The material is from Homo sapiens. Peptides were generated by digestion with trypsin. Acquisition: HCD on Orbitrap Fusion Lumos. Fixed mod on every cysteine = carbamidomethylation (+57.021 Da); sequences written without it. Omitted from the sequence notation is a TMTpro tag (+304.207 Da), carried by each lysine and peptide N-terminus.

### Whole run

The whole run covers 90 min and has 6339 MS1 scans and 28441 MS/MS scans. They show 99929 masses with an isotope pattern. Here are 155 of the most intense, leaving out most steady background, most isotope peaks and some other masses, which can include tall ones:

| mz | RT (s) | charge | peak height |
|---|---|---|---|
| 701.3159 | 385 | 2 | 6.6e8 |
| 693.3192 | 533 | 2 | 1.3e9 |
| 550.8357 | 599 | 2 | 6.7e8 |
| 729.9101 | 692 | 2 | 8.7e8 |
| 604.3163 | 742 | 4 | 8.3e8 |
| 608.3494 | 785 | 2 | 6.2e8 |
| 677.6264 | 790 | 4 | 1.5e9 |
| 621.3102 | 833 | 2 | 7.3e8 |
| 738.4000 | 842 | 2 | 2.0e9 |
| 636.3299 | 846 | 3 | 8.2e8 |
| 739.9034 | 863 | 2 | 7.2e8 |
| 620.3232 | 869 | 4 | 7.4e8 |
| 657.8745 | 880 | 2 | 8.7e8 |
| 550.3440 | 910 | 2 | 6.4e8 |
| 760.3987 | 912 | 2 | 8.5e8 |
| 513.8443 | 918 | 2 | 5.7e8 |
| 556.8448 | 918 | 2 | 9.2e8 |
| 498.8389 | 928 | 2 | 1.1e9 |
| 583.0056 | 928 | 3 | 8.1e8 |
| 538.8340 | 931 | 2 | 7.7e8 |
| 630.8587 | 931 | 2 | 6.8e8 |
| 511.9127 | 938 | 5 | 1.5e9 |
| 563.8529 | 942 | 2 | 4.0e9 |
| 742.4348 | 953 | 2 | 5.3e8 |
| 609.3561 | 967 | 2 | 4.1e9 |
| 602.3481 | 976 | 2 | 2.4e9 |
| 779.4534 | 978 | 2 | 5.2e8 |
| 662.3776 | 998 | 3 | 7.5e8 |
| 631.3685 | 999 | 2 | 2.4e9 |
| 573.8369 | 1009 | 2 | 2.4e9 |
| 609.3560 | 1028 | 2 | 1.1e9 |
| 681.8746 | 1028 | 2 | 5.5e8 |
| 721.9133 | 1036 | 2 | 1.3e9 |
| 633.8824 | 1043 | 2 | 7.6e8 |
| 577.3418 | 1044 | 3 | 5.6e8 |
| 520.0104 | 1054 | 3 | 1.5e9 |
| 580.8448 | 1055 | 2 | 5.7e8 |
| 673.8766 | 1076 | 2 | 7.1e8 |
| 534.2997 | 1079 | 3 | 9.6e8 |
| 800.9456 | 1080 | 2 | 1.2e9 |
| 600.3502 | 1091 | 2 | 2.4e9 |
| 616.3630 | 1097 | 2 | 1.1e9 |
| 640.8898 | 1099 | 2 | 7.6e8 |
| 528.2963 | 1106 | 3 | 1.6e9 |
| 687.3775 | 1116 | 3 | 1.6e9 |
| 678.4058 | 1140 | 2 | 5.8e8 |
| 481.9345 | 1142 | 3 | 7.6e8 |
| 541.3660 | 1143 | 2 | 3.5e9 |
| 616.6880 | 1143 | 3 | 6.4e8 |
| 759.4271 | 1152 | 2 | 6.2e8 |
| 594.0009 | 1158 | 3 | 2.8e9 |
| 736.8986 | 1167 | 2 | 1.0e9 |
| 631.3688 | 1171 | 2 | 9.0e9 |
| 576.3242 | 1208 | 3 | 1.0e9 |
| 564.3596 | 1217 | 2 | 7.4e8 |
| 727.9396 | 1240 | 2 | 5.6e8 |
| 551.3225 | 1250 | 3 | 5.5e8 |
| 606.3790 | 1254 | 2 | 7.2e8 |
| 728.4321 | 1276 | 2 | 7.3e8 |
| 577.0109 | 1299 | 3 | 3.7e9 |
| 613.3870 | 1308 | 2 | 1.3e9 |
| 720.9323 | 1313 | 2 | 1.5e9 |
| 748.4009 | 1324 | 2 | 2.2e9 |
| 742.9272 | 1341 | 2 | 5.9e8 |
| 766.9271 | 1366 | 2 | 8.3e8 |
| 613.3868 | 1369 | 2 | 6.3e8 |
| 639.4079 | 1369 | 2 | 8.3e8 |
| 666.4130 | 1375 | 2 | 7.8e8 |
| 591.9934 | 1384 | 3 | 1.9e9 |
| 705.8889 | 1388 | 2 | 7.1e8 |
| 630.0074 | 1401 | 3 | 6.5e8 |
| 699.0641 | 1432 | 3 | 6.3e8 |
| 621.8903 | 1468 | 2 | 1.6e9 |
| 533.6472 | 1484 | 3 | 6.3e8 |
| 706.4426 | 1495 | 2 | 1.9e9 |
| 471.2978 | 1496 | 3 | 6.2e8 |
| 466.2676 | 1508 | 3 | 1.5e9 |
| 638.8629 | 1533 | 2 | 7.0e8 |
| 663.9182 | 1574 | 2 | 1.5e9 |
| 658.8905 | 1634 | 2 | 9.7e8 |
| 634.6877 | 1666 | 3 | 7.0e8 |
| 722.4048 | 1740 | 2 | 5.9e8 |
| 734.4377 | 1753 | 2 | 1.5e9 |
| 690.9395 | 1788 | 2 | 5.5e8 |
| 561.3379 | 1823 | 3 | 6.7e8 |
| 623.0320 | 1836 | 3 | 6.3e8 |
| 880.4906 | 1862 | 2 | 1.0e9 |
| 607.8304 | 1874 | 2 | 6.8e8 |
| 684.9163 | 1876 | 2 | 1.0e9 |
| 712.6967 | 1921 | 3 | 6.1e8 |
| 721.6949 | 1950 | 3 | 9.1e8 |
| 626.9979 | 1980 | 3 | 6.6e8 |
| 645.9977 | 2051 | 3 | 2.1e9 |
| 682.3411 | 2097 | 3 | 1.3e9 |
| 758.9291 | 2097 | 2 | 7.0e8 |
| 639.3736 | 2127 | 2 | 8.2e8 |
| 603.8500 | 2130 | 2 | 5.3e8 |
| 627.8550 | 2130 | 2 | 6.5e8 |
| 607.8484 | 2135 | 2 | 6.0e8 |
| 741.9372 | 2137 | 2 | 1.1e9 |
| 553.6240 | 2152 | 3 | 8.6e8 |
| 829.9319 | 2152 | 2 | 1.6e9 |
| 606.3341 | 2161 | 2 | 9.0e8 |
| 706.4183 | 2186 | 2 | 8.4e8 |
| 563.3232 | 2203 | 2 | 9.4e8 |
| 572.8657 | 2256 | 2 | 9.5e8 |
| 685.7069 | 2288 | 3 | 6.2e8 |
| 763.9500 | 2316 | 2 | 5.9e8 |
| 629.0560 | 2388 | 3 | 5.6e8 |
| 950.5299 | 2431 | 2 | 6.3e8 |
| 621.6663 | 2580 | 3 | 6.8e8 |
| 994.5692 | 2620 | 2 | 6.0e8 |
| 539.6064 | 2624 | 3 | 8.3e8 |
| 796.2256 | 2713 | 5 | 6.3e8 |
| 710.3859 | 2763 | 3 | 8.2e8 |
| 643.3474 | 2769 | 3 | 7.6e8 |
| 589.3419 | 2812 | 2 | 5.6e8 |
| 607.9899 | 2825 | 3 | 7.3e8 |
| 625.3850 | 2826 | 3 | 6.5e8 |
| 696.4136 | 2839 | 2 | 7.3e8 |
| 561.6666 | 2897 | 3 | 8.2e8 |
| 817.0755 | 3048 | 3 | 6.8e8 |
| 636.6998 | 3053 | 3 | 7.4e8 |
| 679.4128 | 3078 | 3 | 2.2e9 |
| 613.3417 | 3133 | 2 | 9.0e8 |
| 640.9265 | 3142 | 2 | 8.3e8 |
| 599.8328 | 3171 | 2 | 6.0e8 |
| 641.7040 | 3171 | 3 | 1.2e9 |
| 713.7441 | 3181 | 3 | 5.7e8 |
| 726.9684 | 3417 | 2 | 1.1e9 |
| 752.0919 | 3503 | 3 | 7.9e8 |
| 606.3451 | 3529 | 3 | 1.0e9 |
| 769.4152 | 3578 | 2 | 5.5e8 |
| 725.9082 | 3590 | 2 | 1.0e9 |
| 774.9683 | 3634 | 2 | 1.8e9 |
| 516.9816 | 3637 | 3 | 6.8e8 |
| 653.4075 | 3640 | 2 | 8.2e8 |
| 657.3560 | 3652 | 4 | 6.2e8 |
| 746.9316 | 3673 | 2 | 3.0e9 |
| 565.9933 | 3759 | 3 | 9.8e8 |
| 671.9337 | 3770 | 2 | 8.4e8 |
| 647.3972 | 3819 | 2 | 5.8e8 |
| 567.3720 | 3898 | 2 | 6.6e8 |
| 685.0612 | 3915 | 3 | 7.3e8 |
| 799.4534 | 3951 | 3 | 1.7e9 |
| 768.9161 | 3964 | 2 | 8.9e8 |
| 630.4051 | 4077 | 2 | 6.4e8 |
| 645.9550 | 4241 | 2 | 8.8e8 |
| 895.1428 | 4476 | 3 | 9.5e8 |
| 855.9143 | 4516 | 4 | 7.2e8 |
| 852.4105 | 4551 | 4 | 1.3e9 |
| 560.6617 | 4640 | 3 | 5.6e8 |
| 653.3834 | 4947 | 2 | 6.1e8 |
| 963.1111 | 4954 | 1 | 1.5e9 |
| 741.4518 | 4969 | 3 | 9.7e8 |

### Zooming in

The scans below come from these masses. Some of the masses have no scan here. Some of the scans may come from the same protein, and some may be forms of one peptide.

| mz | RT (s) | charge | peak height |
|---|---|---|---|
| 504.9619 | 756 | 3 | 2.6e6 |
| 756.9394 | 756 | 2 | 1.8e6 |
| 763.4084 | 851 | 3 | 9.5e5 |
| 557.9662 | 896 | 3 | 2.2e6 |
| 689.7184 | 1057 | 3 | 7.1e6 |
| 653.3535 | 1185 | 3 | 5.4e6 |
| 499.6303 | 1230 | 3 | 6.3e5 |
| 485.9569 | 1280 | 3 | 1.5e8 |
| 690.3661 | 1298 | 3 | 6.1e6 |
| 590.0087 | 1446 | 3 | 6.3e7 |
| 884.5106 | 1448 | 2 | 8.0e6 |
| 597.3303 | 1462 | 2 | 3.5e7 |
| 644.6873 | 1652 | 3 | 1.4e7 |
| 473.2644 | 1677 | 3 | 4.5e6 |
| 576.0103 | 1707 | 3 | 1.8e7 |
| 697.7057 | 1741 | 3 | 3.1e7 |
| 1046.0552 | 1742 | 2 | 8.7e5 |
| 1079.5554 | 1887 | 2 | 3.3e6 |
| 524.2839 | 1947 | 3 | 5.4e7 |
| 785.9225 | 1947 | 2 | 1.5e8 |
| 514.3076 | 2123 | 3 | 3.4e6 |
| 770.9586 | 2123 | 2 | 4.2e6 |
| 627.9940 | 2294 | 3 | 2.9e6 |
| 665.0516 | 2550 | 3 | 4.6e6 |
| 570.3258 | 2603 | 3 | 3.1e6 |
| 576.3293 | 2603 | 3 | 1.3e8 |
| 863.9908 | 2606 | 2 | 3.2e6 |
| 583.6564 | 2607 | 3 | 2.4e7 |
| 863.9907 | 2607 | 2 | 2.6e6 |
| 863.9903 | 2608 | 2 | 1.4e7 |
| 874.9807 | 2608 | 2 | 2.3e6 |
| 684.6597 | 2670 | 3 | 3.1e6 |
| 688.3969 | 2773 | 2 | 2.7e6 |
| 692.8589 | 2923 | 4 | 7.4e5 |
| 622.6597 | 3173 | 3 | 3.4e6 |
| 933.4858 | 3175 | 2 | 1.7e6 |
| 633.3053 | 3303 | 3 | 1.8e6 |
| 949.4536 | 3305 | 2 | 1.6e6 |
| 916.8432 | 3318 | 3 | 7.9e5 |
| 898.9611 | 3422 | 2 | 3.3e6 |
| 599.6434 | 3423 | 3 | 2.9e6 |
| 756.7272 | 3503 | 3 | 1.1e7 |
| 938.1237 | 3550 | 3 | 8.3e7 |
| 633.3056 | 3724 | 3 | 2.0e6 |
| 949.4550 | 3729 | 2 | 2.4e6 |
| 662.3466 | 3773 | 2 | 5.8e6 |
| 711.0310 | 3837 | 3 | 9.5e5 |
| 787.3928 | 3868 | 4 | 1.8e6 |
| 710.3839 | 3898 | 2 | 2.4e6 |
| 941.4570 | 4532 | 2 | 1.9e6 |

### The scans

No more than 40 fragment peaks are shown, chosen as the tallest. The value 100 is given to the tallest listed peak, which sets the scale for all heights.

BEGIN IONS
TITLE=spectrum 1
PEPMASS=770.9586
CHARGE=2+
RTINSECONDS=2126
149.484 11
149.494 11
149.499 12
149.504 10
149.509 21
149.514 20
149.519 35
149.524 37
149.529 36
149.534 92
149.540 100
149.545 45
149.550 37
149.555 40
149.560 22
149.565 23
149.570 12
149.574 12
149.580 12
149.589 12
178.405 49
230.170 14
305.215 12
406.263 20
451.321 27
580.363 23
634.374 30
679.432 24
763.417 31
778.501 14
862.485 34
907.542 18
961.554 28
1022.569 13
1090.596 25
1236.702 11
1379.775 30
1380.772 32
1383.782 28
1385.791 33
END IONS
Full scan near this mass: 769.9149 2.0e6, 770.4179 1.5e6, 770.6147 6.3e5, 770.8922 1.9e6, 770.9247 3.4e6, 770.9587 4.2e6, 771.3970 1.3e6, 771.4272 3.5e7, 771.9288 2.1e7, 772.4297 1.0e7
Top hit: TIDEVVEK
Confidence: almost certain
Also possible: none in contention
Protein: Presequence protease, mitochondrial (PITRM1, Q5JRX3)
Identified fragments: {"y1": 451.321, "y2": 580.363, "y3": 679.432, "y4": 778.501, "y5": 907.542, "y6": 1022.569, "b1": 406.263, "b3": 634.374, "b4": 763.417, "b5": 862.485, "b6": 961.554, "b7": 1090.596, "cleaved tag": 305.215}

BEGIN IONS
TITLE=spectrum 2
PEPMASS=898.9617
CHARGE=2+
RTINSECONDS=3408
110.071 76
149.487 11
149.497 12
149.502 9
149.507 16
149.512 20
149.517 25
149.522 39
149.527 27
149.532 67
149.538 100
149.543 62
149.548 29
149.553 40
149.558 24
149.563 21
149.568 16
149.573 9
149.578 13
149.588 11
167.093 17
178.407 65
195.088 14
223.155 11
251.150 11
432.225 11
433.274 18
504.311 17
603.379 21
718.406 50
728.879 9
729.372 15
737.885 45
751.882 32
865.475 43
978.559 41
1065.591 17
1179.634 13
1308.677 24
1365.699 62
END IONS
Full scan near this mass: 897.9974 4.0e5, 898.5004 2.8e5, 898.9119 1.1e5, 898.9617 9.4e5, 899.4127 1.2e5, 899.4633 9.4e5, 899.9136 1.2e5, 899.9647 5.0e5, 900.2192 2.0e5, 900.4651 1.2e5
Top hit: QAVDFLSNEGHIY
Confidence: almost certain
Also possible: none in contention
Protein: Replication protein A 32 kDa subunit (RPA2, P15927)
Identified fragments: {"y3": 432.225, "b1": 433.274, "b2": 504.311, "b3": 603.379, "b4": 718.406, "b5": 865.475, "b6": 978.559, "b7": 1065.591, "b8": 1179.634, "b9": 1308.677, "b10": 1365.699, "b11^2": 751.882, "Imm-H": 110.071}

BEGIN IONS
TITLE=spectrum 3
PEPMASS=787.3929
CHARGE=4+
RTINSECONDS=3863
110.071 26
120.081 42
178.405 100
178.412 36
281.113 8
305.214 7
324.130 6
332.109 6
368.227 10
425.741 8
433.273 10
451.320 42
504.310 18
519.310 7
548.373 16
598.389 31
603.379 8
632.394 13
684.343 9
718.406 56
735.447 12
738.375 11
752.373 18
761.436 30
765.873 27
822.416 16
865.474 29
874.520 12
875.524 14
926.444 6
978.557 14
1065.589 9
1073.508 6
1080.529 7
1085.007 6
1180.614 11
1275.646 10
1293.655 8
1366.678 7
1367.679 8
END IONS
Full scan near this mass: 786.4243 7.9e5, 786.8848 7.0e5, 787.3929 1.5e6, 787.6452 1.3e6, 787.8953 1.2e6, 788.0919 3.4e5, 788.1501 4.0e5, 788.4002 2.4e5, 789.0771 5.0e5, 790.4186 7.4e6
Against scan 2, this peptide measures about 1349.63 Da heavier. Shared peaks include that scan's b1, b2, b3, b4, b5, b6 and b7.
Top hit: QAVDFLSN[Deamidated]EGHIYSTVDDDHFK
Confidence: almost certain
Also possible: none in contention
Protein: Replication protein A 32 kDa subunit (RPA2, P15927)
Identified fragments: {"y1": 451.320, "y2": 598.389, "y3": 735.447, "y3^2": 368.227, "y4^2": 425.741, "y6": 1080.529, "y9": 1367.679, "y9^2": 684.343, "y10^2": 765.873, "y11^2": 822.416, "y16^2": 1085.007, "b1": 433.273, "b2": 504.310, "b3": 603.379, "b4": 718.406, "b5": 865.474, "b6": 978.557, "b7": 1065.589, "b8": 1180.614, "b10": 1366.678, "b11^2": 752.373, "internal EGH": 324.130, "internal SN[Deamidated]E": 332.109, "Imm-H": 110.071, "Imm-F": 120.081, "cleaved tag": 305.214}

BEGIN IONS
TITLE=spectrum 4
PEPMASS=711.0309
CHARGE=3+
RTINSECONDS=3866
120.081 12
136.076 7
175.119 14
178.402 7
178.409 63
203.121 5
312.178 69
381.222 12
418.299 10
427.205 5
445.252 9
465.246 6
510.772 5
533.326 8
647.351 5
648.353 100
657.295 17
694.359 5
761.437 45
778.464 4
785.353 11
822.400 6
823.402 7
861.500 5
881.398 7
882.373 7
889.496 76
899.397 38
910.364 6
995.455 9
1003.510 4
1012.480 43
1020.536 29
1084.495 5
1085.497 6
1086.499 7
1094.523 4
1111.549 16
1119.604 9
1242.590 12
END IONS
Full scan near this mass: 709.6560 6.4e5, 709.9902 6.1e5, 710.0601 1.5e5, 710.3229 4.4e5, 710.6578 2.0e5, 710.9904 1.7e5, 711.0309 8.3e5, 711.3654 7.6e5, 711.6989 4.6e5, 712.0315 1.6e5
Top hit: IDDLQMVLNQTEDHR
Confidence: almost certain
Also possible: none in contention
Protein: V-type proton ATPase 116 kDa subunit a 1 (ATP6V0A1, Q93050)
Identified fragments: {"y1": 175.119, "y2": 312.178, "y3": 427.205, "y5": 657.295, "y6": 785.353, "y7": 899.397, "y8": 1012.480, "y9": 1111.549, "y10": 1242.590, "b1": 418.299, "b2": 533.326, "b3": 648.353, "b4": 761.437, "b5": 889.496, "b6": 1020.536, "b7": 1119.604, "y7-NH3": 882.373, "y8-NH3": 995.455, "y9-NH3": 1094.523, "b6-NH3": 1003.510, "a5": 861.500}

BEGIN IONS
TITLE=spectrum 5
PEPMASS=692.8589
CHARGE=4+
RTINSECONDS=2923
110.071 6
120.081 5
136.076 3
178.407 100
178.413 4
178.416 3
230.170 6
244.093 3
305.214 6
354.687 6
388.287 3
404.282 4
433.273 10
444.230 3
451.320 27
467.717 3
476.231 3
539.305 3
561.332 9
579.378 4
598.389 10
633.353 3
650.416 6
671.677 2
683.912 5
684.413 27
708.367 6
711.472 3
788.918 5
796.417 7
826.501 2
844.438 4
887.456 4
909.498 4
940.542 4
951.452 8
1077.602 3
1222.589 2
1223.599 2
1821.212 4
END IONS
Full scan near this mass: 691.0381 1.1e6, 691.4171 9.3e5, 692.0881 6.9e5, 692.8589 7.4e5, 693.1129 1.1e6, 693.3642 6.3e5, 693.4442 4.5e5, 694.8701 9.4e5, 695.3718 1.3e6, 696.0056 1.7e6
Top hit: QQM[Oxidation]QDIQAEIDAHNDIFK
Confidence: almost certain
Also possible: none in contention
Protein: Utrophin (UTRN, P46939)
Identified fragments: {"y1": 451.320, "y2": 598.389, "y3": 711.472, "y4": 826.501, "y5": 940.542, "y6": 1077.602, "y6^2": 539.305, "y11^2": 788.918, "y13^2": 909.498, "b1": 433.273, "b2": 561.332, "b3": 708.367, "b5": 951.452, "y12-NH3^2": 844.438, "b5-CH4SO": 887.456, "Imm-H": 110.071, "Imm-F": 120.081, "cleaved tag": 305.214}

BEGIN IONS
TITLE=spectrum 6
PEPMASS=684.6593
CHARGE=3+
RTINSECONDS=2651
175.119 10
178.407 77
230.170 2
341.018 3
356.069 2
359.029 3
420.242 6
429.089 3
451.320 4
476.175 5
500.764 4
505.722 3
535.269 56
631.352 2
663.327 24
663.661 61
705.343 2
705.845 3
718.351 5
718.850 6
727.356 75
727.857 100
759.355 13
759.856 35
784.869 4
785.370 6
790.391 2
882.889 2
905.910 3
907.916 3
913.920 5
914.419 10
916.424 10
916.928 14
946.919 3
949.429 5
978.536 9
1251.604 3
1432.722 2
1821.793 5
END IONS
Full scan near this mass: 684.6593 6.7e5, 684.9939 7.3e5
Top hit: no reliable match

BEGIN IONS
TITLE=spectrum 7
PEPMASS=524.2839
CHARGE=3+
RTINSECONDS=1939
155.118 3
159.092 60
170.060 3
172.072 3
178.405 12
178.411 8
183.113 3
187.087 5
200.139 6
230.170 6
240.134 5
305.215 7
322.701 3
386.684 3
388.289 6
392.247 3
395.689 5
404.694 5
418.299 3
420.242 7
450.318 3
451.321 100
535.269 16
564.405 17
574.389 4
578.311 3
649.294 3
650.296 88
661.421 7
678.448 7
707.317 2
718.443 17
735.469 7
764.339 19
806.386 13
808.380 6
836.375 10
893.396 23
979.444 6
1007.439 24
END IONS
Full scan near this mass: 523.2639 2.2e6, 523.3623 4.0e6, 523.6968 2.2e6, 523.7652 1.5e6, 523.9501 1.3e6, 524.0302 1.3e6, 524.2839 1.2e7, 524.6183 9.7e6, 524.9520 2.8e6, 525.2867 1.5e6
Top hit: DDDWGNIK
Confidence: almost certain
Also possible: none in contention
Protein: Ubiquitin carboxyl-terminal hydrolase 14 (USP14, P54578)
Identified fragments: {"y1": 451.321, "y2": 564.405, "y3": 678.448, "y4": 735.469, "b1": 420.242, "b2": 535.269, "b3": 650.296, "b4": 836.375, "b5": 893.396, "b6": 1007.439, "y3-NH3": 661.421, "y4-NH3": 718.443, "a1": 392.247, "a4": 808.380, "a6": 979.444, "internal GN": 172.072, "Imm-W": 159.092, "cleaved tag": 305.215}

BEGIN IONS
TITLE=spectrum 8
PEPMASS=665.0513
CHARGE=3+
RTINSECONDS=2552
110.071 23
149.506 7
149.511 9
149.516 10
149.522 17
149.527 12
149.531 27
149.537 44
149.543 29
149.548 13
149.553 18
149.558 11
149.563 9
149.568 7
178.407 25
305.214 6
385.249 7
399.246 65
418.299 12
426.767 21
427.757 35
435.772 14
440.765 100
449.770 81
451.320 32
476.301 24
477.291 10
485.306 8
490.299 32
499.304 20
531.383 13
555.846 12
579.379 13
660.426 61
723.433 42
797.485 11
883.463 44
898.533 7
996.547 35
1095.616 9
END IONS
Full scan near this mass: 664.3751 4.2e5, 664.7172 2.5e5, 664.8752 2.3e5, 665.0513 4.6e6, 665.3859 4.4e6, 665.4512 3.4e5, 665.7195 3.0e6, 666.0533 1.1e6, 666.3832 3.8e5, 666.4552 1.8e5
Top hit: ILEHTVLCGSQK
Confidence: almost certain
Also possible: none in contention
Protein: Presequence protease, mitochondrial (PITRM1, Q5JRX3)
Identified fragments: {"y1": 451.320, "y2": 579.379, "y4": 723.433, "y5": 883.463, "y6": 996.547, "y7": 1095.616, "b1": 418.299, "b2": 531.383, "b3": 660.426, "b4": 797.485, "b4^2": 399.246, "b5": 898.533, "b5^2": 449.770, "b6^2": 499.304, "b7^2": 555.846, "b5-H2O^2": 440.765, "b6-H2O^2": 490.299, "Imm-H": 110.071, "cleaved tag": 305.214}

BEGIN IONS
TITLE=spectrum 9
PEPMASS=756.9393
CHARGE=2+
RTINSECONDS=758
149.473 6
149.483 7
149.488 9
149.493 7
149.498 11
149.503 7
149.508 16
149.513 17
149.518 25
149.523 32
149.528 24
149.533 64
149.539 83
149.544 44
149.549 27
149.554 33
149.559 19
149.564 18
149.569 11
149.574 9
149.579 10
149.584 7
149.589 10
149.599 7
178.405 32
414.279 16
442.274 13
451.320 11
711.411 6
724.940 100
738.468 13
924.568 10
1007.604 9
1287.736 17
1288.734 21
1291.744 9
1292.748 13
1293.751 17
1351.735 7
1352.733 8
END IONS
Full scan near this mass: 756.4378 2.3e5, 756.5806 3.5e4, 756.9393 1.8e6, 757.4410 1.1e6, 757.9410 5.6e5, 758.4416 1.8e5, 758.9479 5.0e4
Top hit: HM[Oxidation]SVSSIK
Confidence: highly likely
Also possible: none in contention
Protein: Replication protein A 32 kDa subunit (RPA2, P15927)
Identified fragments: {"y1": 451.320, "y4": 738.468, "y6": 924.568, "b1": 442.274, "y7-CH4SO": 1007.604, "b4-CH4SO": 711.411, "a1": 414.279, "parent-CH4SO^2": 724.940}

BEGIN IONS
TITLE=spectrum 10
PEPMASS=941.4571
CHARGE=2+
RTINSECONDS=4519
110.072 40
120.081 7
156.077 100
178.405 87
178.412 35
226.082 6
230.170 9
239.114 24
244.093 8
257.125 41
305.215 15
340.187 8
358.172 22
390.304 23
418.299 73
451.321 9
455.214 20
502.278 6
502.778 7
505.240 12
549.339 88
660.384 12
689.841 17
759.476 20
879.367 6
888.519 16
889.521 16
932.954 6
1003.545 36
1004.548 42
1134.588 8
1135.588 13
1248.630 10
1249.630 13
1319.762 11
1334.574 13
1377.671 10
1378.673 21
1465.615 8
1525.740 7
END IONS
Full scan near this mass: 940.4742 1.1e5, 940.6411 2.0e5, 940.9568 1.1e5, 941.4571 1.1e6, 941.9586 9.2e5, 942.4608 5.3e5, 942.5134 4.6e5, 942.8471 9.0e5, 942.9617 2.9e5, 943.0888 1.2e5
Top hit: IMPLEDMNEFTTH
Confidence: almost certain
Also possible: none in contention
Protein: Replication protein A 32 kDa subunit (RPA2, P15927)
Identified fragments: {"y1": 156.077, "y2": 257.125, "y3": 358.172, "y4": 505.240, "y7": 879.367, "b1": 418.299, "b2": 549.339, "b4": 759.476, "b5": 888.519, "b6": 1003.545, "b7": 1134.588, "b8": 1248.630, "b9": 1377.671, "y2-H2O": 239.114, "a1": 390.304, "internal NE-H2O": 226.082, "internal NE": 244.093, "internal PLE": 340.187, "internal PLED": 455.214, "Imm-H": 110.072, "Imm-F": 120.081, "cleaved tag": 305.215, "b5+i": 889.521, "b6+i": 1004.548, "b8+i": 1249.630}

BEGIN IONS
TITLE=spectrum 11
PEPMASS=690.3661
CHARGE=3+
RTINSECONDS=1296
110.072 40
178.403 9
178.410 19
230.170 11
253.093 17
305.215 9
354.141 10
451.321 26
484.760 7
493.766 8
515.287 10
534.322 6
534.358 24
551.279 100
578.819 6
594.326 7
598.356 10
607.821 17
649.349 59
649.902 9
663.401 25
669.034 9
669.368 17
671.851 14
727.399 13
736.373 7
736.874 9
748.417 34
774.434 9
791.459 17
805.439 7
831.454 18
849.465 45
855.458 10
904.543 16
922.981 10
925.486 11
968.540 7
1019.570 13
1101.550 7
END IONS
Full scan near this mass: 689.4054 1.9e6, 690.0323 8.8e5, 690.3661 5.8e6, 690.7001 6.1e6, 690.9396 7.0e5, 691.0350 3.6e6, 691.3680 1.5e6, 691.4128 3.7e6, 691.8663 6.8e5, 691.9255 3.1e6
Top hit: GTADVTHDLQEM[Oxidation]K
Confidence: almost certain
Also possible: none in contention
Protein: Solute carrier family 2, facilitated glucose transporter member 1 (SLC2A1, P11166)
Identified fragments: {"y1": 451.321, "y2": 598.356, "y3": 727.399, "y4": 855.458, "y5": 968.540, "b3": 534.322, "b4": 649.349, "b5": 748.417, "b6": 849.465, "b7^2": 493.766, "b8": 1101.550, "b8^2": 551.279, "b9^2": 607.821, "b10^2": 671.851, "b11^2": 736.373, "y2-CH4SO": 534.358, "y3-CH4SO": 663.401, "y4-CH4SO": 791.459, "y5-CH4SO": 904.543, "y6-CH4SO": 1019.570, "b6-H2O": 831.454, "b7-H2O^2": 484.760, "parent-CH4SO^3": 669.034, "internal HD": 253.093, "internal THD": 354.141, "Imm-H": 110.072, "cleaved tag": 305.215, "parent-CH4SO^3+i": 669.368, "b11^2+i": 736.874}

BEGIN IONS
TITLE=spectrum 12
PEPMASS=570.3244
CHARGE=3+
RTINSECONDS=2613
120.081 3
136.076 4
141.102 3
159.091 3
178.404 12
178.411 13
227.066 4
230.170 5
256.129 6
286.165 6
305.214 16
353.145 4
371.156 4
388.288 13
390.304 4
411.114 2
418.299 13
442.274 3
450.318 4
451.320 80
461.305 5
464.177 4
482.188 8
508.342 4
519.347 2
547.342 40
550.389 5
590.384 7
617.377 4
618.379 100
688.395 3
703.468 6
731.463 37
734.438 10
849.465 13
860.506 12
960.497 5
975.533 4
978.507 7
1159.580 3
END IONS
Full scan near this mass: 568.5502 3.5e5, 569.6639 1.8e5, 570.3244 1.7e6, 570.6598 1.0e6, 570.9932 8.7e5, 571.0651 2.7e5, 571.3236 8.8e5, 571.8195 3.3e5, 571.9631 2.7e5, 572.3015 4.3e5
Top hit: LEAIEDDS[Dehydrated]VK
Confidence: about even
Also possible: LEAIEDD[Dehydrated]SVK (about even)
Protein: Ubiquitin carboxyl-terminal hydrolase 14 (USP14, P54578)
Identified fragments under the best match: {"y1": 451.320, "y2": 550.389, "y4": 734.438, "y5": 849.465, "y6": 978.507, "b1": 418.299, "b2": 547.342, "b3": 618.379, "b4": 731.463, "b5": 860.506, "b6": 975.533, "b8": 1159.580, "y6-H2O": 960.497, "a1": 390.304, "a2": 519.347, "a3": 590.384, "a4": 703.468, "cleaved tag": 305.214}

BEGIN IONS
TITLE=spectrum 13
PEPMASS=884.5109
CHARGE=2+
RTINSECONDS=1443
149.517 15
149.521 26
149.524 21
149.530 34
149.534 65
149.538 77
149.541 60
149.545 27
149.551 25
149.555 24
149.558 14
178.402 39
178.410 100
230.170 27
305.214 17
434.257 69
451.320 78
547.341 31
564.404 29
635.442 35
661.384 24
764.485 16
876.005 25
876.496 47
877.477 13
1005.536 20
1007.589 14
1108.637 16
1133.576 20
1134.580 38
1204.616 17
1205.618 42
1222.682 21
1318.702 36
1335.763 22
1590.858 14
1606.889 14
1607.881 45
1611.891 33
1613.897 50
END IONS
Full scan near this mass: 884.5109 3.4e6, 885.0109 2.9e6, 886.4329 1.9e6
Top hit: EINTNQEALK
Confidence: almost certain
Also possible: none in contention
Protein: V-type proton ATPase 116 kDa subunit a 1 (ATP6V0A1, Q93050)
Identified fragments: {"y1": 451.320, "y2": 564.404, "y3": 635.442, "y4": 764.485, "b1": 434.257, "b2": 547.341, "b3": 661.384, "b7": 1133.576, "b8": 1204.616, "cleaved tag": 305.214}

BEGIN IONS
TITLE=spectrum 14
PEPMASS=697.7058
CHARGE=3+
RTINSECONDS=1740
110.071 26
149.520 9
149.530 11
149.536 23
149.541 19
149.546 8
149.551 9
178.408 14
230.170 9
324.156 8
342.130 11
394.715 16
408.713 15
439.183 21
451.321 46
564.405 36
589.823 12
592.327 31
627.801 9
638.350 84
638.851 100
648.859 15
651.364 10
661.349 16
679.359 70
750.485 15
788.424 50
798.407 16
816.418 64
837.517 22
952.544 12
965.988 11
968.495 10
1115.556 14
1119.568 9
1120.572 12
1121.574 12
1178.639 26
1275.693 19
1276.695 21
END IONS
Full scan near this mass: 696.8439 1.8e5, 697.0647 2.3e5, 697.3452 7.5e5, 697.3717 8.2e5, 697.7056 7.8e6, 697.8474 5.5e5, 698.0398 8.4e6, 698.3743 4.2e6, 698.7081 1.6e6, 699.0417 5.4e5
Top hit: GTESHPPEDSWLK
Confidence: almost certain
Also possible: none in contention
Protein: TGF-beta-activated kinase 1 and MAP3K7-binding protein 1 (TAB1, Q15750)
Identified fragments: {"y1": 451.321, "y2": 564.405, "y3": 750.485, "y4": 837.517, "y5": 952.544, "y7": 1178.639, "y7^2": 589.823, "y8": 1275.693, "y8^2": 638.350, "b3": 592.327, "b4": 679.359, "b5": 816.418, "b5^2": 408.713, "b9^2": 627.801, "b4-H2O": 661.349, "b5-H2O": 798.407, "a4": 651.364, "a5": 788.424, "internal PPE": 324.156, "internal PED": 342.130, "internal PPED": 439.183, "Imm-H": 110.071, "y8^2+i": 638.851, "y8+i": 1276.695}

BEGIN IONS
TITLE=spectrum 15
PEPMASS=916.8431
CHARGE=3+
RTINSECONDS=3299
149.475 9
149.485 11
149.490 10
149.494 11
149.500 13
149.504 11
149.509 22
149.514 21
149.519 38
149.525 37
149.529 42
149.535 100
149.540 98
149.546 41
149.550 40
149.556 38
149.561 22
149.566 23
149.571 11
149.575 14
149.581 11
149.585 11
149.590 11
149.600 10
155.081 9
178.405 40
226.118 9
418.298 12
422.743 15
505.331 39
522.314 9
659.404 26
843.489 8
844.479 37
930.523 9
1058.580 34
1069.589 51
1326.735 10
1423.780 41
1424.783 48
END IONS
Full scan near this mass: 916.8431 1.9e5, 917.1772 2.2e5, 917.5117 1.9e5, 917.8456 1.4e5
Top hit: LSPGPSSQPGLPGSLPQPPQPLHR
Confidence: highly likely
Also possible: none in contention
Protein: Protein capicua homolog (CIC, Q96RK0)
Identified fragments: {"y4": 522.314, "y7": 844.479, "y7^2": 422.743, "y9": 1069.589, "y12": 1326.735, "y13": 1423.780, "b1": 418.298, "b2": 505.331, "b4": 659.404, "b6": 843.489, "b7": 930.523, "b8": 1058.580, "y13+i": 1424.783}

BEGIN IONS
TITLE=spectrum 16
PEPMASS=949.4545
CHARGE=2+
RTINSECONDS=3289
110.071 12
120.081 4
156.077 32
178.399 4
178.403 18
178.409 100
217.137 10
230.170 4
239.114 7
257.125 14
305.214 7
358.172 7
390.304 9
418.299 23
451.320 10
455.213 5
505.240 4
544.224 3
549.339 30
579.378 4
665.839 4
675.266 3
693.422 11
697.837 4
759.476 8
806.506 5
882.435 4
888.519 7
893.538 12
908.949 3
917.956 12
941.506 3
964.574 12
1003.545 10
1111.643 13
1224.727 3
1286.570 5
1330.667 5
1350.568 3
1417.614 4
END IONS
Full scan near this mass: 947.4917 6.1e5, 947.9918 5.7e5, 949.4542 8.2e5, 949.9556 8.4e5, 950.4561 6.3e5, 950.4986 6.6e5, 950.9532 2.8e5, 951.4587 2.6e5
Compared with scan 10, the neutral mass is about 15.99 Da heavier. Recurring here: scan 10's b2, b4, b5, b6, y1, y2, y3 and y4.
Top hit: IMPLEDM[Oxidation]NEFTTH
Confidence: almost certain
Also possible: none in contention
Protein: Replication protein A 32 kDa subunit (RPA2, P15927)
Identified fragments: {"y1": 156.077, "y2": 257.125, "y3": 358.172, "y4": 505.240, "b1": 418.299, "b2": 549.339, "b4": 759.476, "b5": 888.519, "b6": 1003.545, "y2-H2O": 239.114, "a1": 390.304, "internal PLED": 455.213, "Imm-H": 110.071, "Imm-F": 120.081, "cleaved tag": 305.214}

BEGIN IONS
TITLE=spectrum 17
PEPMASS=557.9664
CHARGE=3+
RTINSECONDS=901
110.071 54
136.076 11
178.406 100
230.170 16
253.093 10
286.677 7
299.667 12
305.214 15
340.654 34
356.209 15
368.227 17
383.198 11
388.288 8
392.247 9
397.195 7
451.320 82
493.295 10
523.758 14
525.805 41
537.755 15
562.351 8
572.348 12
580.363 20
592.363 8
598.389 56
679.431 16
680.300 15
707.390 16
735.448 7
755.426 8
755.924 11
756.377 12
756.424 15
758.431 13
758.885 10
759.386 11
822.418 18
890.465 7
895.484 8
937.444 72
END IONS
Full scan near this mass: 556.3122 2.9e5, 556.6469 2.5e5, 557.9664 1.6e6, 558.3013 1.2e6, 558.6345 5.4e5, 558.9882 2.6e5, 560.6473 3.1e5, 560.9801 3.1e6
Against scan 3, this peptide measures about 1474.67 Da lighter. The peaks in common include that scan's y1, y2, y3 and y3^2.
Top hit: STVDDDHFK
Confidence: almost certain
Also possible: none in contention
Protein: Replication protein A 32 kDa subunit (RPA2, P15927)
Identified fragments: {"y1": 451.320, "y2": 598.389, "y3": 735.448, "y3^2": 368.227, "b1": 392.247, "b2": 493.295, "b3": 592.363, "b4": 707.390, "b5": 822.418, "b6": 937.444, "b7^2": 537.755, "internal DH": 253.093, "Imm-H": 110.071, "cleaved tag": 305.214}

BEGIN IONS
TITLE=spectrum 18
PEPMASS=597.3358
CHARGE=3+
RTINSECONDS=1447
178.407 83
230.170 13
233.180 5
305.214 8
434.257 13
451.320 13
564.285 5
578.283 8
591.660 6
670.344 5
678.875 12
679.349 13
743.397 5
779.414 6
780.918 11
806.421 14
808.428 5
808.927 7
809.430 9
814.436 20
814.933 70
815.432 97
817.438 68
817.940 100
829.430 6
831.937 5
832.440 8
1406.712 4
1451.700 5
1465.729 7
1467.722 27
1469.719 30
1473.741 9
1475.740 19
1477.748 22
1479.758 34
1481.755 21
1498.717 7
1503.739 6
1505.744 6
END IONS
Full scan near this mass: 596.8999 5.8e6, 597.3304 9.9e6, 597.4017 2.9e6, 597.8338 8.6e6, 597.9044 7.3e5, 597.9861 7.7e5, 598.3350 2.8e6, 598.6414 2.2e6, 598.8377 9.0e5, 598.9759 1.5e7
Top hit: EINTNQEALK and a sodium ion in place of a proton (+21.982 Da), position not fixed by the fragments
Confidence: less likely
Also possible: EPFTNDRLQLPR (less likely)
Protein: V-type proton ATPase 116 kDa subunit a 1 (ATP6V0A1, Q93050), if the peptide is right
Identified fragments under the best match: {"y1": 451.320, "y9^2": 678.875, "b1": 434.257, "parent-NH3^3": 591.660, "cleaved tag": 305.214}

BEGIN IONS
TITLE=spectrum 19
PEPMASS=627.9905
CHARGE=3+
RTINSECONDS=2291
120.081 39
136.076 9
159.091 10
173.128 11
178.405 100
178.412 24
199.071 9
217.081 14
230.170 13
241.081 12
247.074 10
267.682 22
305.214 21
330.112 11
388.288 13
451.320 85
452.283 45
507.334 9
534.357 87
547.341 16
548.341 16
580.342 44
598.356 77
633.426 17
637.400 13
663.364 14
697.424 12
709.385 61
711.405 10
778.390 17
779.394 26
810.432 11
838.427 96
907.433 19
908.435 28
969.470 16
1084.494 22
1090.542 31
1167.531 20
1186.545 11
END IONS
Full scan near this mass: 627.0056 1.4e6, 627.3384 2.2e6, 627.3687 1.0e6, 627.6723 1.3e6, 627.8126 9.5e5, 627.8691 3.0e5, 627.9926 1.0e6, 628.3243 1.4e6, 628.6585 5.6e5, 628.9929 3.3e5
Top hit: FQEEMDTVM[Oxidation]K
Confidence: almost certain
Also possible: none in contention
Protein: Nucleolar GTP-binding protein 2 (GNL2, Q13823)
Identified fragments: {"y1": 451.320, "y2": 598.356, "y3": 697.424, "b1": 452.283, "b2": 580.342, "b3": 709.385, "b4": 838.427, "b5": 969.470, "b6": 1084.494, "y2-CH4SO": 534.357, "y3-CH4SO": 633.426, "b7-H2O": 1167.531, "a4": 810.432, "internal DT-H2O": 199.071, "internal DT": 217.081, "internal MD": 247.074, "Imm-F": 120.081, "cleaved tag": 305.214}

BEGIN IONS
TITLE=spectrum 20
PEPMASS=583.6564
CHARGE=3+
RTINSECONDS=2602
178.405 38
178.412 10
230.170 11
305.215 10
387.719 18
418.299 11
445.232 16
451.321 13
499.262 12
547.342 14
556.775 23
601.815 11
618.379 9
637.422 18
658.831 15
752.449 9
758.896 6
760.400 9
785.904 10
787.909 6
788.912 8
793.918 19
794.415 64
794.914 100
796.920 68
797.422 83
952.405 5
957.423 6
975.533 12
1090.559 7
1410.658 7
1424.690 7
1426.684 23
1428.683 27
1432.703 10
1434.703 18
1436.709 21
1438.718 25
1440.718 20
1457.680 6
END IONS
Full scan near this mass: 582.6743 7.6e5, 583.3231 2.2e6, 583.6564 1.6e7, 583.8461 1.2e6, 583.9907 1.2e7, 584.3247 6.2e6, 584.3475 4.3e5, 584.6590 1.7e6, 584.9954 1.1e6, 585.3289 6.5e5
Top hit: LEAIEDDSVK, carrying a sodium ion in place of a proton (+21.982 Da) at an undetermined site
Confidence: highly likely
Also possible: none in contention
Protein: Ubiquitin carboxyl-terminal hydrolase 14 (USP14, P54578)
Identified fragments: {"y1": 451.321, "y3": 637.422, "y4^2": 387.719, "y5^2": 445.232, "y8^2": 601.815, "b1": 418.299, "b2": 547.342, "b3": 618.379, "b6": 975.533, "cleaved tag": 305.215}

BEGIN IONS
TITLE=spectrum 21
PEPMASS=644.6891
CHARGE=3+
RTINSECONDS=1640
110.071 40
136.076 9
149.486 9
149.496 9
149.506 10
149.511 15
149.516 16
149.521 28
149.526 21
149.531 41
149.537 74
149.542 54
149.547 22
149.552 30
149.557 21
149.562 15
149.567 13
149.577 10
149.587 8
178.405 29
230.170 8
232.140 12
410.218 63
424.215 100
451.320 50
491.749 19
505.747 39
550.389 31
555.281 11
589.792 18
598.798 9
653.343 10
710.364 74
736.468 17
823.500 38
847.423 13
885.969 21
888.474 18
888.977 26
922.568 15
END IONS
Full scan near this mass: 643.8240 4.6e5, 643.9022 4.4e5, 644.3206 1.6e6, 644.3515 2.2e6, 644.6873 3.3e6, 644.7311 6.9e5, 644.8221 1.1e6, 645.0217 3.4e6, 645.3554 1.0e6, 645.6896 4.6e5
Top hit: SSSSGHYVSWVK
Confidence: almost certain
Also possible: none in contention
Protein: Ubiquitin carboxyl-terminal hydrolase 14 (USP14, P54578)
Identified fragments: {"y1": 451.320, "y2": 550.389, "y3": 736.468, "y4": 823.500, "y5": 922.568, "b4": 653.343, "b5": 710.364, "b6": 847.423, "b6^2": 424.215, "b7^2": 505.747, "b8^2": 555.281, "b9^2": 598.798, "b9-H2O^2": 589.792, "Imm-H": 110.071, "Imm-Y": 136.076}

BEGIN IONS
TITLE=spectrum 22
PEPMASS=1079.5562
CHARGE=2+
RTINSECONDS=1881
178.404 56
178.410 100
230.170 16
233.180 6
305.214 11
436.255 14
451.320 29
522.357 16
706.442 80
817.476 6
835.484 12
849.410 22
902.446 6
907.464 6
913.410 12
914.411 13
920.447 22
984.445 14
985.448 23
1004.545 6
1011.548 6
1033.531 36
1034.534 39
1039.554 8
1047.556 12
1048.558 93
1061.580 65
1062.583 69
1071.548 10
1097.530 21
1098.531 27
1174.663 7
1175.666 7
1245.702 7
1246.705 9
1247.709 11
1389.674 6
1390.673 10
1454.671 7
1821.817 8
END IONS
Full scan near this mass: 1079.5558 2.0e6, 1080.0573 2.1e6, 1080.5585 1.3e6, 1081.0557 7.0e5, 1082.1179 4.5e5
Top hit: MM[Oxidation]GSADALPEEPSAK
Confidence: highly likely
Also possible: none in contention
Protein: Ubiquitin carboxyl-terminal hydrolase 14 (USP14, P54578)
Identified fragments: {"y1": 451.320, "y2": 522.357, "y4": 706.442, "y5": 835.484, "y7": 1061.580, "y8": 1174.663, "y9": 1245.702, "b1": 436.255, "b6": 913.410, "b7": 984.445, "b8": 1097.530, "y5-H2O": 817.476, "b6-CH4SO": 849.410, "b7-CH4SO": 920.447, "b8-CH4SO": 1033.531, "parent-CH4SO^2": 1047.556, "cleaved tag": 305.214, "b8-CH4SO+i": 1034.534, "y7+i": 1062.583, "b8+i": 1098.531, "y8+i": 1175.666, "y9+i": 1246.705, "y9+2i": 1247.709}

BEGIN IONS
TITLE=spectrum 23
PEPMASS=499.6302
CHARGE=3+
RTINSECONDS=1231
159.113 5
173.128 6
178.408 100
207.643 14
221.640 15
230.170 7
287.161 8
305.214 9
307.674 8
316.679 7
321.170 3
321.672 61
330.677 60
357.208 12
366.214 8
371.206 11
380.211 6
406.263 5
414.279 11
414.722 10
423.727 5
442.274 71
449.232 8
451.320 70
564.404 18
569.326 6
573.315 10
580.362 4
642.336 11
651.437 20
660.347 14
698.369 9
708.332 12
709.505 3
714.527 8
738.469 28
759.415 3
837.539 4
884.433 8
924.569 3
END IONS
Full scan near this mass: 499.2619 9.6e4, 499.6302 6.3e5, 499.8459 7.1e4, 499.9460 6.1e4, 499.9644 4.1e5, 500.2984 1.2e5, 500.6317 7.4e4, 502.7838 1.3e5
Against scan 9, the neutral mass is about 16.00 Da lighter. Recurring here: scan 9's b1, y1, y4 and y6.
Top hit: HMSVSSIK
Confidence: almost certain
Also possible: none in contention
Protein: Replication protein A 32 kDa subunit (RPA2, P15927)
Identified fragments: {"y1": 451.320, "y2": 564.404, "y3": 651.437, "y4": 738.469, "y5": 837.539, "y6": 924.569, "b1": 442.274, "b1^2": 221.640, "b2": 573.315, "b2^2": 287.161, "b3": 660.347, "b3^2": 330.677, "b4": 759.415, "b4^2": 380.211, "b5^2": 423.727, "b3-H2O": 642.336, "b3-H2O^2": 321.672, "b4-H2O^2": 371.206, "b5-H2O^2": 414.722, "a1": 414.279, "cleaved tag": 305.214}

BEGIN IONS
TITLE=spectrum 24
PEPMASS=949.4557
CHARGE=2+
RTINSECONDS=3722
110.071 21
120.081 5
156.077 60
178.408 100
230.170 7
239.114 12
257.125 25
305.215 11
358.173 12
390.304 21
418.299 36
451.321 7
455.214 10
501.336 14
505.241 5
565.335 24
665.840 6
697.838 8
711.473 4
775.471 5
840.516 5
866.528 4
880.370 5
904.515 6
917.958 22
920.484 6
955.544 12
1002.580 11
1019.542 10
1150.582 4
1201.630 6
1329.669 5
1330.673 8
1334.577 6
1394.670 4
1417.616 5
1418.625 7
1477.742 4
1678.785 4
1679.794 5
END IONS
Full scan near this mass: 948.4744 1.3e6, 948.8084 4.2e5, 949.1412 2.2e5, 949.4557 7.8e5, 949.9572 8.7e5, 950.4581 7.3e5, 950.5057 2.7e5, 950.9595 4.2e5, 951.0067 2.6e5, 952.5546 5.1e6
The same precursor as scan 16, but 7 min later. A modification may sit on another residue here, which would move the fragments between the two sites. Shared peaks include that scan's b1, y1, y2, y3 and y4.
Top hit: IM[Oxidation]PLEDMNEFTTH
Confidence: almost certain
Also possible: none in contention
Protein: Replication protein A 32 kDa subunit (RPA2, P15927)
Identified fragments: {"y1": 156.077, "y2": 257.125, "y3": 358.173, "y4": 505.241, "b1": 418.299, "b2": 565.335, "b4": 775.471, "b5": 904.515, "b6": 1019.542, "b7": 1150.582, "y2-H2O": 239.114, "b2-CH4SO": 501.336, "b4-CH4SO": 711.473, "b5-CH4SO": 840.516, "b6-CH4SO": 955.544, "b9-CH4SO": 1329.669, "a1": 390.304, "internal PLED": 455.214, "Imm-H": 110.071, "Imm-F": 120.081, "cleaved tag": 305.215}

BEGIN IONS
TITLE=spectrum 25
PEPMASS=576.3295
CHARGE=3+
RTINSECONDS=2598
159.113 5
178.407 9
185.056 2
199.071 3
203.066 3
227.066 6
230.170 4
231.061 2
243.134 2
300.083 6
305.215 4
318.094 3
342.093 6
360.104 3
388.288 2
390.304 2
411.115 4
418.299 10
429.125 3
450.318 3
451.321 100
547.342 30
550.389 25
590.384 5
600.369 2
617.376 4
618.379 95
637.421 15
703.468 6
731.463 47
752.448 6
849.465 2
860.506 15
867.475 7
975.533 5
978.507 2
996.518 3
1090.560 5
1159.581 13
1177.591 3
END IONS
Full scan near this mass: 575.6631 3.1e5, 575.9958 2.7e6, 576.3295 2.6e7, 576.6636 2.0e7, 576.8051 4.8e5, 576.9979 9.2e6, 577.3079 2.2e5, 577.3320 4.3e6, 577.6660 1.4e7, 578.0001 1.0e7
Relative to scan 20, this peptide measures about 21.98 Da lighter. Recurring here: scan 20's b1, b2, b3, b6, y1 and y3.
Top hit: LEAIEDDSVK
Confidence: almost certain
Also possible: none in contention
Protein: Ubiquitin carboxyl-terminal hydrolase 14 (USP14, P54578)
Identified fragments: {"y1": 451.321, "y2": 550.389, "y3": 637.421, "y4": 752.448, "y5": 867.475, "y6": 996.518, "b1": 418.299, "b2": 547.342, "b3": 618.379, "b4": 731.463, "b5": 860.506, "b6": 975.533, "b7": 1090.560, "b8": 1177.591, "y5-H2O": 849.465, "y6-H2O": 978.507, "b3-H2O": 600.369, "b8-H2O": 1159.581, "a1": 390.304, "a3": 590.384, "a4": 703.468, "internal DS-H2O": 185.056, "internal DS": 203.066, "internal DD": 231.061, "internal IE": 243.134, "internal DDS-H2O": 300.083, "internal DDS": 318.094, "internal EDD-H2O": 342.093, "internal EDD": 360.104, "cleaved tag": 305.215}

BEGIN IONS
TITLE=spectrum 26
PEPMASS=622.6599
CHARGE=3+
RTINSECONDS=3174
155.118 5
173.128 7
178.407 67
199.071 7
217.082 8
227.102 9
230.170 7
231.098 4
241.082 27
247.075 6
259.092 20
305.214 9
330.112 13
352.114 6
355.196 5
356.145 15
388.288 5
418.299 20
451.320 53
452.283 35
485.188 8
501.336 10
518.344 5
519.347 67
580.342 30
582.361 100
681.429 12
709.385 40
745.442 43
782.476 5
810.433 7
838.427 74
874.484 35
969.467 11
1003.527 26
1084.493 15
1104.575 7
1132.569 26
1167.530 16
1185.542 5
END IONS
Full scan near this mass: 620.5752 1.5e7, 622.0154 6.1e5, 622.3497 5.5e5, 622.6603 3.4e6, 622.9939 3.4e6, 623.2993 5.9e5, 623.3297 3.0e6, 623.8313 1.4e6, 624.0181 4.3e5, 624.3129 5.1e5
Relative to scan 19, this peptide measures about 15.99 Da lighter. The peaks in common include that scan's b1, b2, b3, b4, b5, b6 and y1. Moved by the same mass: scan 19's y2 to 582.361, y3 to 681.429.
Top hit: FQEEMDTVMK
Confidence: almost certain
Also possible: none in contention
Protein: Nucleolar GTP-binding protein 2 (GNL2, Q13823)
Identified fragments: {"y1": 451.320, "y2": 582.361, "y3": 681.429, "y4": 782.476, "b1": 452.283, "b2": 580.342, "b3": 709.385, "b4": 838.427, "b5": 969.467, "b6": 1084.493, "b7": 1185.542, "b7-H2O": 1167.530, "a4": 810.433, "internal DT-H2O": 199.071, "internal DT": 217.082, "internal EE-CO": 231.098, "internal EE-H2O": 241.082, "internal MD": 247.075, "internal EE": 259.092, "cleaved tag": 305.214}

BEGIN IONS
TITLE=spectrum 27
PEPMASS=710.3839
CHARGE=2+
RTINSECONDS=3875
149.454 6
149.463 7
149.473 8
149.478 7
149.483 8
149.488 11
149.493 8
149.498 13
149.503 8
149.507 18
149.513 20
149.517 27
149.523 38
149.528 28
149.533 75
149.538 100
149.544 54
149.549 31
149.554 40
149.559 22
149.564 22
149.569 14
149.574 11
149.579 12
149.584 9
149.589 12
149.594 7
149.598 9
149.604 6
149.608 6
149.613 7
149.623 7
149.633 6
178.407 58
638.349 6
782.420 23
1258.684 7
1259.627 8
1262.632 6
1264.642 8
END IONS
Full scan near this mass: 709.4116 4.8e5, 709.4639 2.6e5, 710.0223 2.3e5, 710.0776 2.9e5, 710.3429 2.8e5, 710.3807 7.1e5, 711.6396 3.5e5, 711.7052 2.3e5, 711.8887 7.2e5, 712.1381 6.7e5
Top hit: AFDYPSLFR
Confidence: about even
Also possible: none in contention
Protein: Zinc finger protein 627 (ZNF627, Q7L945), if the peptide is right
Identified fragments: {"y6": 782.420, "b3": 638.349}

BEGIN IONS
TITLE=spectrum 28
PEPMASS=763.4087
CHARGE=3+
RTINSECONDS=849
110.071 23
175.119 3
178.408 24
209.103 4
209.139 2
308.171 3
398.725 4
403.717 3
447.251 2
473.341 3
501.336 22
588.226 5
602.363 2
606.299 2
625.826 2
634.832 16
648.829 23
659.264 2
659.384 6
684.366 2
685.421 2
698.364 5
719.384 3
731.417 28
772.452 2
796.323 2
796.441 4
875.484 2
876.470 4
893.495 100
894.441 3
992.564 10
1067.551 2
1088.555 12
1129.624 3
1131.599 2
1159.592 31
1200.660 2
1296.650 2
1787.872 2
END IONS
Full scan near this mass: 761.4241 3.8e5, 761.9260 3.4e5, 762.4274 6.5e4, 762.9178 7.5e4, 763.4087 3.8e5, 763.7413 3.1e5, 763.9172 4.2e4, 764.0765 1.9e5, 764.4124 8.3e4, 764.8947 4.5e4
Top hit: PVPSSSGGDAHVPHGSQVIR
Confidence: almost certain
Also possible: none in contention
Protein: Presequence protease, mitochondrial (PITRM1, Q5JRX3)
Identified fragments: {"y1": 175.119, "y5": 602.363, "y6": 659.384, "y7": 796.441, "y7^2": 398.725, "y8": 893.495, "y8^2": 447.251, "y9": 992.564, "y10": 1129.624, "y11": 1200.660, "y18": 1787.872, "y18^2": 894.441, "b2": 501.336, "b4": 685.421, "b5": 772.452, "b9": 1088.555, "b10": 1159.592, "b11": 1296.650, "b11^2": 648.829, "b12^2": 698.364, "y8-H2O": 875.484, "y8-NH3": 876.470, "a2": 473.341, "a10": 1131.599, "internal AH": 209.103, "internal AHV": 308.171, "internal PHGSQV": 606.299, "Imm-H": 110.071}

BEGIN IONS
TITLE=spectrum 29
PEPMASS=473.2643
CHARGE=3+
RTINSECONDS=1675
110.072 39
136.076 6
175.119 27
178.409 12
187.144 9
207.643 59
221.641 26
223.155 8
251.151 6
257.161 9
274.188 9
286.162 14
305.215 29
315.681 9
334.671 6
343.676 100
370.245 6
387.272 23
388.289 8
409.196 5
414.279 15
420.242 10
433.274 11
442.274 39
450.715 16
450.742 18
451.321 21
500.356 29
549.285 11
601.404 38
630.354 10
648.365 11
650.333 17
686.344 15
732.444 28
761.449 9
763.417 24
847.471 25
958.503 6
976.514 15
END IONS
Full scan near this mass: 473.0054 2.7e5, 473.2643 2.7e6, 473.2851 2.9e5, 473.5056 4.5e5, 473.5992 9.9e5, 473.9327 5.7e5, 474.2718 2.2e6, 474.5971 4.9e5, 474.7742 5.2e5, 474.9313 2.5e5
Top hit: HEDMTLLVR
Confidence: almost certain
Also possible: none in contention
Protein: TGF-beta-activated kinase 1 and MAP3K7-binding protein 1 (TAB1, Q15750)
Identified fragments: {"y1": 175.119, "y2": 274.188, "y3": 387.272, "y4": 500.356, "y5": 601.404, "y6": 732.444, "y7": 847.471, "y8": 976.514, "b1": 442.274, "b1^2": 221.641, "b2^2": 286.162, "b3": 686.344, "b3^2": 343.676, "b4^2": 409.196, "y2-NH3": 257.161, "y3-NH3": 370.245, "y8-H2O": 958.503, "b3-H2O^2": 334.671, "b5-H2O^2": 450.715, "a1": 414.279, "Imm-H": 110.072, "cleaved tag": 305.215}

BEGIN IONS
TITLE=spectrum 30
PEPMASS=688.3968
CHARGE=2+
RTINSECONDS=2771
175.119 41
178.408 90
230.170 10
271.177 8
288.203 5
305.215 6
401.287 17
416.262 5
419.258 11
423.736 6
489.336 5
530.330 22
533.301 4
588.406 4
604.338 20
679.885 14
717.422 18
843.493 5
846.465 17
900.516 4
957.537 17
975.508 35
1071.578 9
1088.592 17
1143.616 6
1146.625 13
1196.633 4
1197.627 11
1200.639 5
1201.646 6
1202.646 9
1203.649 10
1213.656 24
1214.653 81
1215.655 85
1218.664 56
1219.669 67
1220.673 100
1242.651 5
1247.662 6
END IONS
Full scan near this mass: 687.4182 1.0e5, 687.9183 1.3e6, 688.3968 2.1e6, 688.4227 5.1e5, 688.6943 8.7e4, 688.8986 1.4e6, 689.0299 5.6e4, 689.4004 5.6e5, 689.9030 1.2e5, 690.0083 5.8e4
Top hit: NGGALEELIR
Confidence: almost certain
Also possible: none in contention
Protein: Dehydrogenase/reductase SDR family member 7B (DHRS7B, Q6IAN0)
Identified fragments: {"y1": 175.119, "y2": 288.203, "y3": 401.287, "y4": 530.330, "y7": 843.493, "y8": 900.516, "y9": 957.537, "b1": 419.258, "b3": 533.301, "b4": 604.338, "b5": 717.422, "b6": 846.465, "b7": 975.508, "b8": 1088.592, "y2-NH3": 271.177, "parent-NH3^2": 679.885, "cleaved tag": 305.215}

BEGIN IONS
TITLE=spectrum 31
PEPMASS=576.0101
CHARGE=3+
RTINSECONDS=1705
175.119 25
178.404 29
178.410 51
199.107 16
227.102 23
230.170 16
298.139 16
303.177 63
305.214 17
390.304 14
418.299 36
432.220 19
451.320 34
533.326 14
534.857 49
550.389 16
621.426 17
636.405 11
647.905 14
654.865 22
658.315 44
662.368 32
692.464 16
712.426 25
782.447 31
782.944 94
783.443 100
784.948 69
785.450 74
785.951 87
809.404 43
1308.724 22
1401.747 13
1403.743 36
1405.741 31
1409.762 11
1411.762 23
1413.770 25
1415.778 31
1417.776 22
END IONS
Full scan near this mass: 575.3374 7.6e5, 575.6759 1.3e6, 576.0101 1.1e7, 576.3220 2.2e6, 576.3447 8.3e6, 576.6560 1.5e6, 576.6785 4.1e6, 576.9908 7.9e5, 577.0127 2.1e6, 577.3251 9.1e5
Top hit: IFAKPEEQR
Confidence: almost certain
Also possible: none in contention
Protein: Nucleolar GTP-binding protein 2 (GNL2, Q13823)
Identified fragments: {"y1": 175.119, "y2": 303.177, "y3": 432.220, "y5": 658.315, "y8": 1308.724, "y8^2": 654.865, "b1": 418.299, "b3": 636.405, "b4^2": 534.857, "b6^2": 647.905, "b7^2": 712.426, "a1": 390.304, "cleaved tag": 305.214}

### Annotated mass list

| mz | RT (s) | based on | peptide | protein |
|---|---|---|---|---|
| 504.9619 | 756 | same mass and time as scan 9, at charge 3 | HM[Oxidation]SVSSIK | RPA2 |
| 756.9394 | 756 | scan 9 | HM[Oxidation]SVSSIK | RPA2 |
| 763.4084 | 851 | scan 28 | PVPSSSGGDAHVPHGSQVIR | PITRM1 |
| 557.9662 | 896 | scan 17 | STVDDDHFK | RPA2 |
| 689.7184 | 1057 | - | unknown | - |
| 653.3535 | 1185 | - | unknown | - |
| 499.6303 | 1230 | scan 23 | HMSVSSIK | RPA2 |
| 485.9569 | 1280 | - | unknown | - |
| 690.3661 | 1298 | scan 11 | GTADVTHDLQEM[Oxidation]K | SLC2A1 |
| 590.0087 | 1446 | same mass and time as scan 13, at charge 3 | EINTNQEALK | ATP6V0A1 |
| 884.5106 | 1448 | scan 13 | EINTNQEALK | ATP6V0A1 |
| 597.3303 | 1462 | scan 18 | EINTNQEALK, carrying a sodium ion in place of a proton (+21.982 Da) at an undetermined site (only a guess) | ATP6V0A1, if the peptide is right |
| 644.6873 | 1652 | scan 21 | SSSSGHYVSWVK | USP14 |
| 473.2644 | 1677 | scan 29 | HEDMTLLVR | TAB1 |
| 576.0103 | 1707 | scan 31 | IFAKPEEQR | GNL2 |
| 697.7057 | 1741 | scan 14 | GTESHPPEDSWLK | TAB1 |
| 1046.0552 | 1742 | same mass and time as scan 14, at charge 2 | GTESHPPEDSWLK | TAB1 |
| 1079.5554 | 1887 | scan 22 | MM[Oxidation]GSADALPEEPSAK | USP14 |
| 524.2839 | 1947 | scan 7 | DDDWGNIK | USP14 |
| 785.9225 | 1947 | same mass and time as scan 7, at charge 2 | DDDWGNIK | USP14 |
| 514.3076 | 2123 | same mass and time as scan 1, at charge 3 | TIDEVVEK | PITRM1 |
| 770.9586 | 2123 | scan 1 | TIDEVVEK | PITRM1 |
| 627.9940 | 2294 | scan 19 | FQEEMDTVM[Oxidation]K | GNL2 |
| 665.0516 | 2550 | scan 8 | ILEHTVLCGSQK | PITRM1 |
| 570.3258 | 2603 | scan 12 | LEAIEDDS[Dehydrated]VK (site uncertain) | USP14 |
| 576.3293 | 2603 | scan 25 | LEAIEDDSVK | USP14 |
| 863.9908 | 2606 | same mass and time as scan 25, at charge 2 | LEAIEDDSVK | USP14 |
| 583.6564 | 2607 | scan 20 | LEAIEDDSVK plus a sodium ion in place of a proton (+21.982 Da), site not determined | USP14 |
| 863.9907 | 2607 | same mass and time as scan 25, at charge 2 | LEAIEDDSVK | USP14 |
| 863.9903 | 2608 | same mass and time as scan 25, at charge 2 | LEAIEDDSVK | USP14 |
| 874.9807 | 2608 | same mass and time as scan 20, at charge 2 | LEAIEDDSVK with a sodium ion in place of a proton (+21.982 Da); the site is not settled | USP14 |
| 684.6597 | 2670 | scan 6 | unknown | - |
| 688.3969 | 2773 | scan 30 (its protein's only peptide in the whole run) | NGGALEELIR | DHRS7B (rests on one peptide) |
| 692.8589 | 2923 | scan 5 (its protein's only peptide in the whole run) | QQM[Oxidation]QDIQAEIDAHNDIFK | UTRN (rests on one peptide) |
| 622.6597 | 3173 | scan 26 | FQEEMDTVMK | GNL2 |
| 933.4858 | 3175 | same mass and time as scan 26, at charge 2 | FQEEMDTVMK | GNL2 |
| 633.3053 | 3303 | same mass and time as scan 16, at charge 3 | IMPLEDM[Oxidation]NEFTTH | RPA2 |
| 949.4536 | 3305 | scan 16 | IMPLEDM[Oxidation]NEFTTH | RPA2 |
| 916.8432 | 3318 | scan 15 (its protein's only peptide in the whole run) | LSPGPSSQPGLPGSLPQPPQPLHR | CIC (rests on one peptide) |
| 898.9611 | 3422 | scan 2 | QAVDFLSNEGHIY | RPA2 |
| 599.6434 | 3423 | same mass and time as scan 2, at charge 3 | QAVDFLSNEGHIY | RPA2 |
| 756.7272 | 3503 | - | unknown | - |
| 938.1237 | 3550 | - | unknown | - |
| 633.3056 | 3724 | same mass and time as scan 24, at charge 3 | IM[Oxidation]PLEDMNEFTTH | RPA2 |
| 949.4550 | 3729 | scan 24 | IM[Oxidation]PLEDMNEFTTH | RPA2 |
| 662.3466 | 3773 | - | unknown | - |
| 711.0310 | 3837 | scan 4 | IDDLQMVLNQTEDHR | ATP6V0A1 |
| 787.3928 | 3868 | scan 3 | QAVDFLSN[Deamidated]EGHIYSTVDDDHFK | RPA2 |
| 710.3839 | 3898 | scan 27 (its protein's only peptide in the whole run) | AFDYPSLFR (uncertain) | ZNF627, if the peptide is right (rests on one peptide) |
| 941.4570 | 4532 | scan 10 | IMPLEDMNEFTTH | RPA2 |

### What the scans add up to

- Scans 1, 8 and 28: 3 peptides of Presequence protease, mitochondrial (PITRM1, Q5JRX3). These scans cover residues 105-116, 411-418 and 821-840 of its 1037 residues.
- Scans 2, 3, 9, 10, 16, 17, 23 and 24: 5 peptides of Replication protein A 32 kDa subunit (RPA2, P15927). These scans cover residues 146-158 and 236-265 of its 270 residues.
- Scans 4 and 13: 2 peptides of V-type proton ATPase 116 kDa subunit a 1 (ATP6V0A1, Q93050). These scans cover residues 110-119 and 265-279 of its 837 residues. Scan 18 may belong here too.
- Scans 7, 12, 20, 21, 22 and 25: 4 peptides of Ubiquitin carboxyl-terminal hydrolase 14 (USP14, P54578). These scans cover residues 55-62, 71-85, 215-224 and 430-441 of its 494 residues.
- Scans 14 and 29: 2 peptides of TGF-beta-activated kinase 1 and MAP3K7-binding protein 1 (TAB1, Q15750). These scans cover residues 43-55 and 355-363 of its 504 residues.
- Scans 19, 26 and 31: 2 peptides of Nucleolar GTP-binding protein 2 (GNL2, Q13823). These scans cover residues 95-104 and 632-640 of its 731 residues.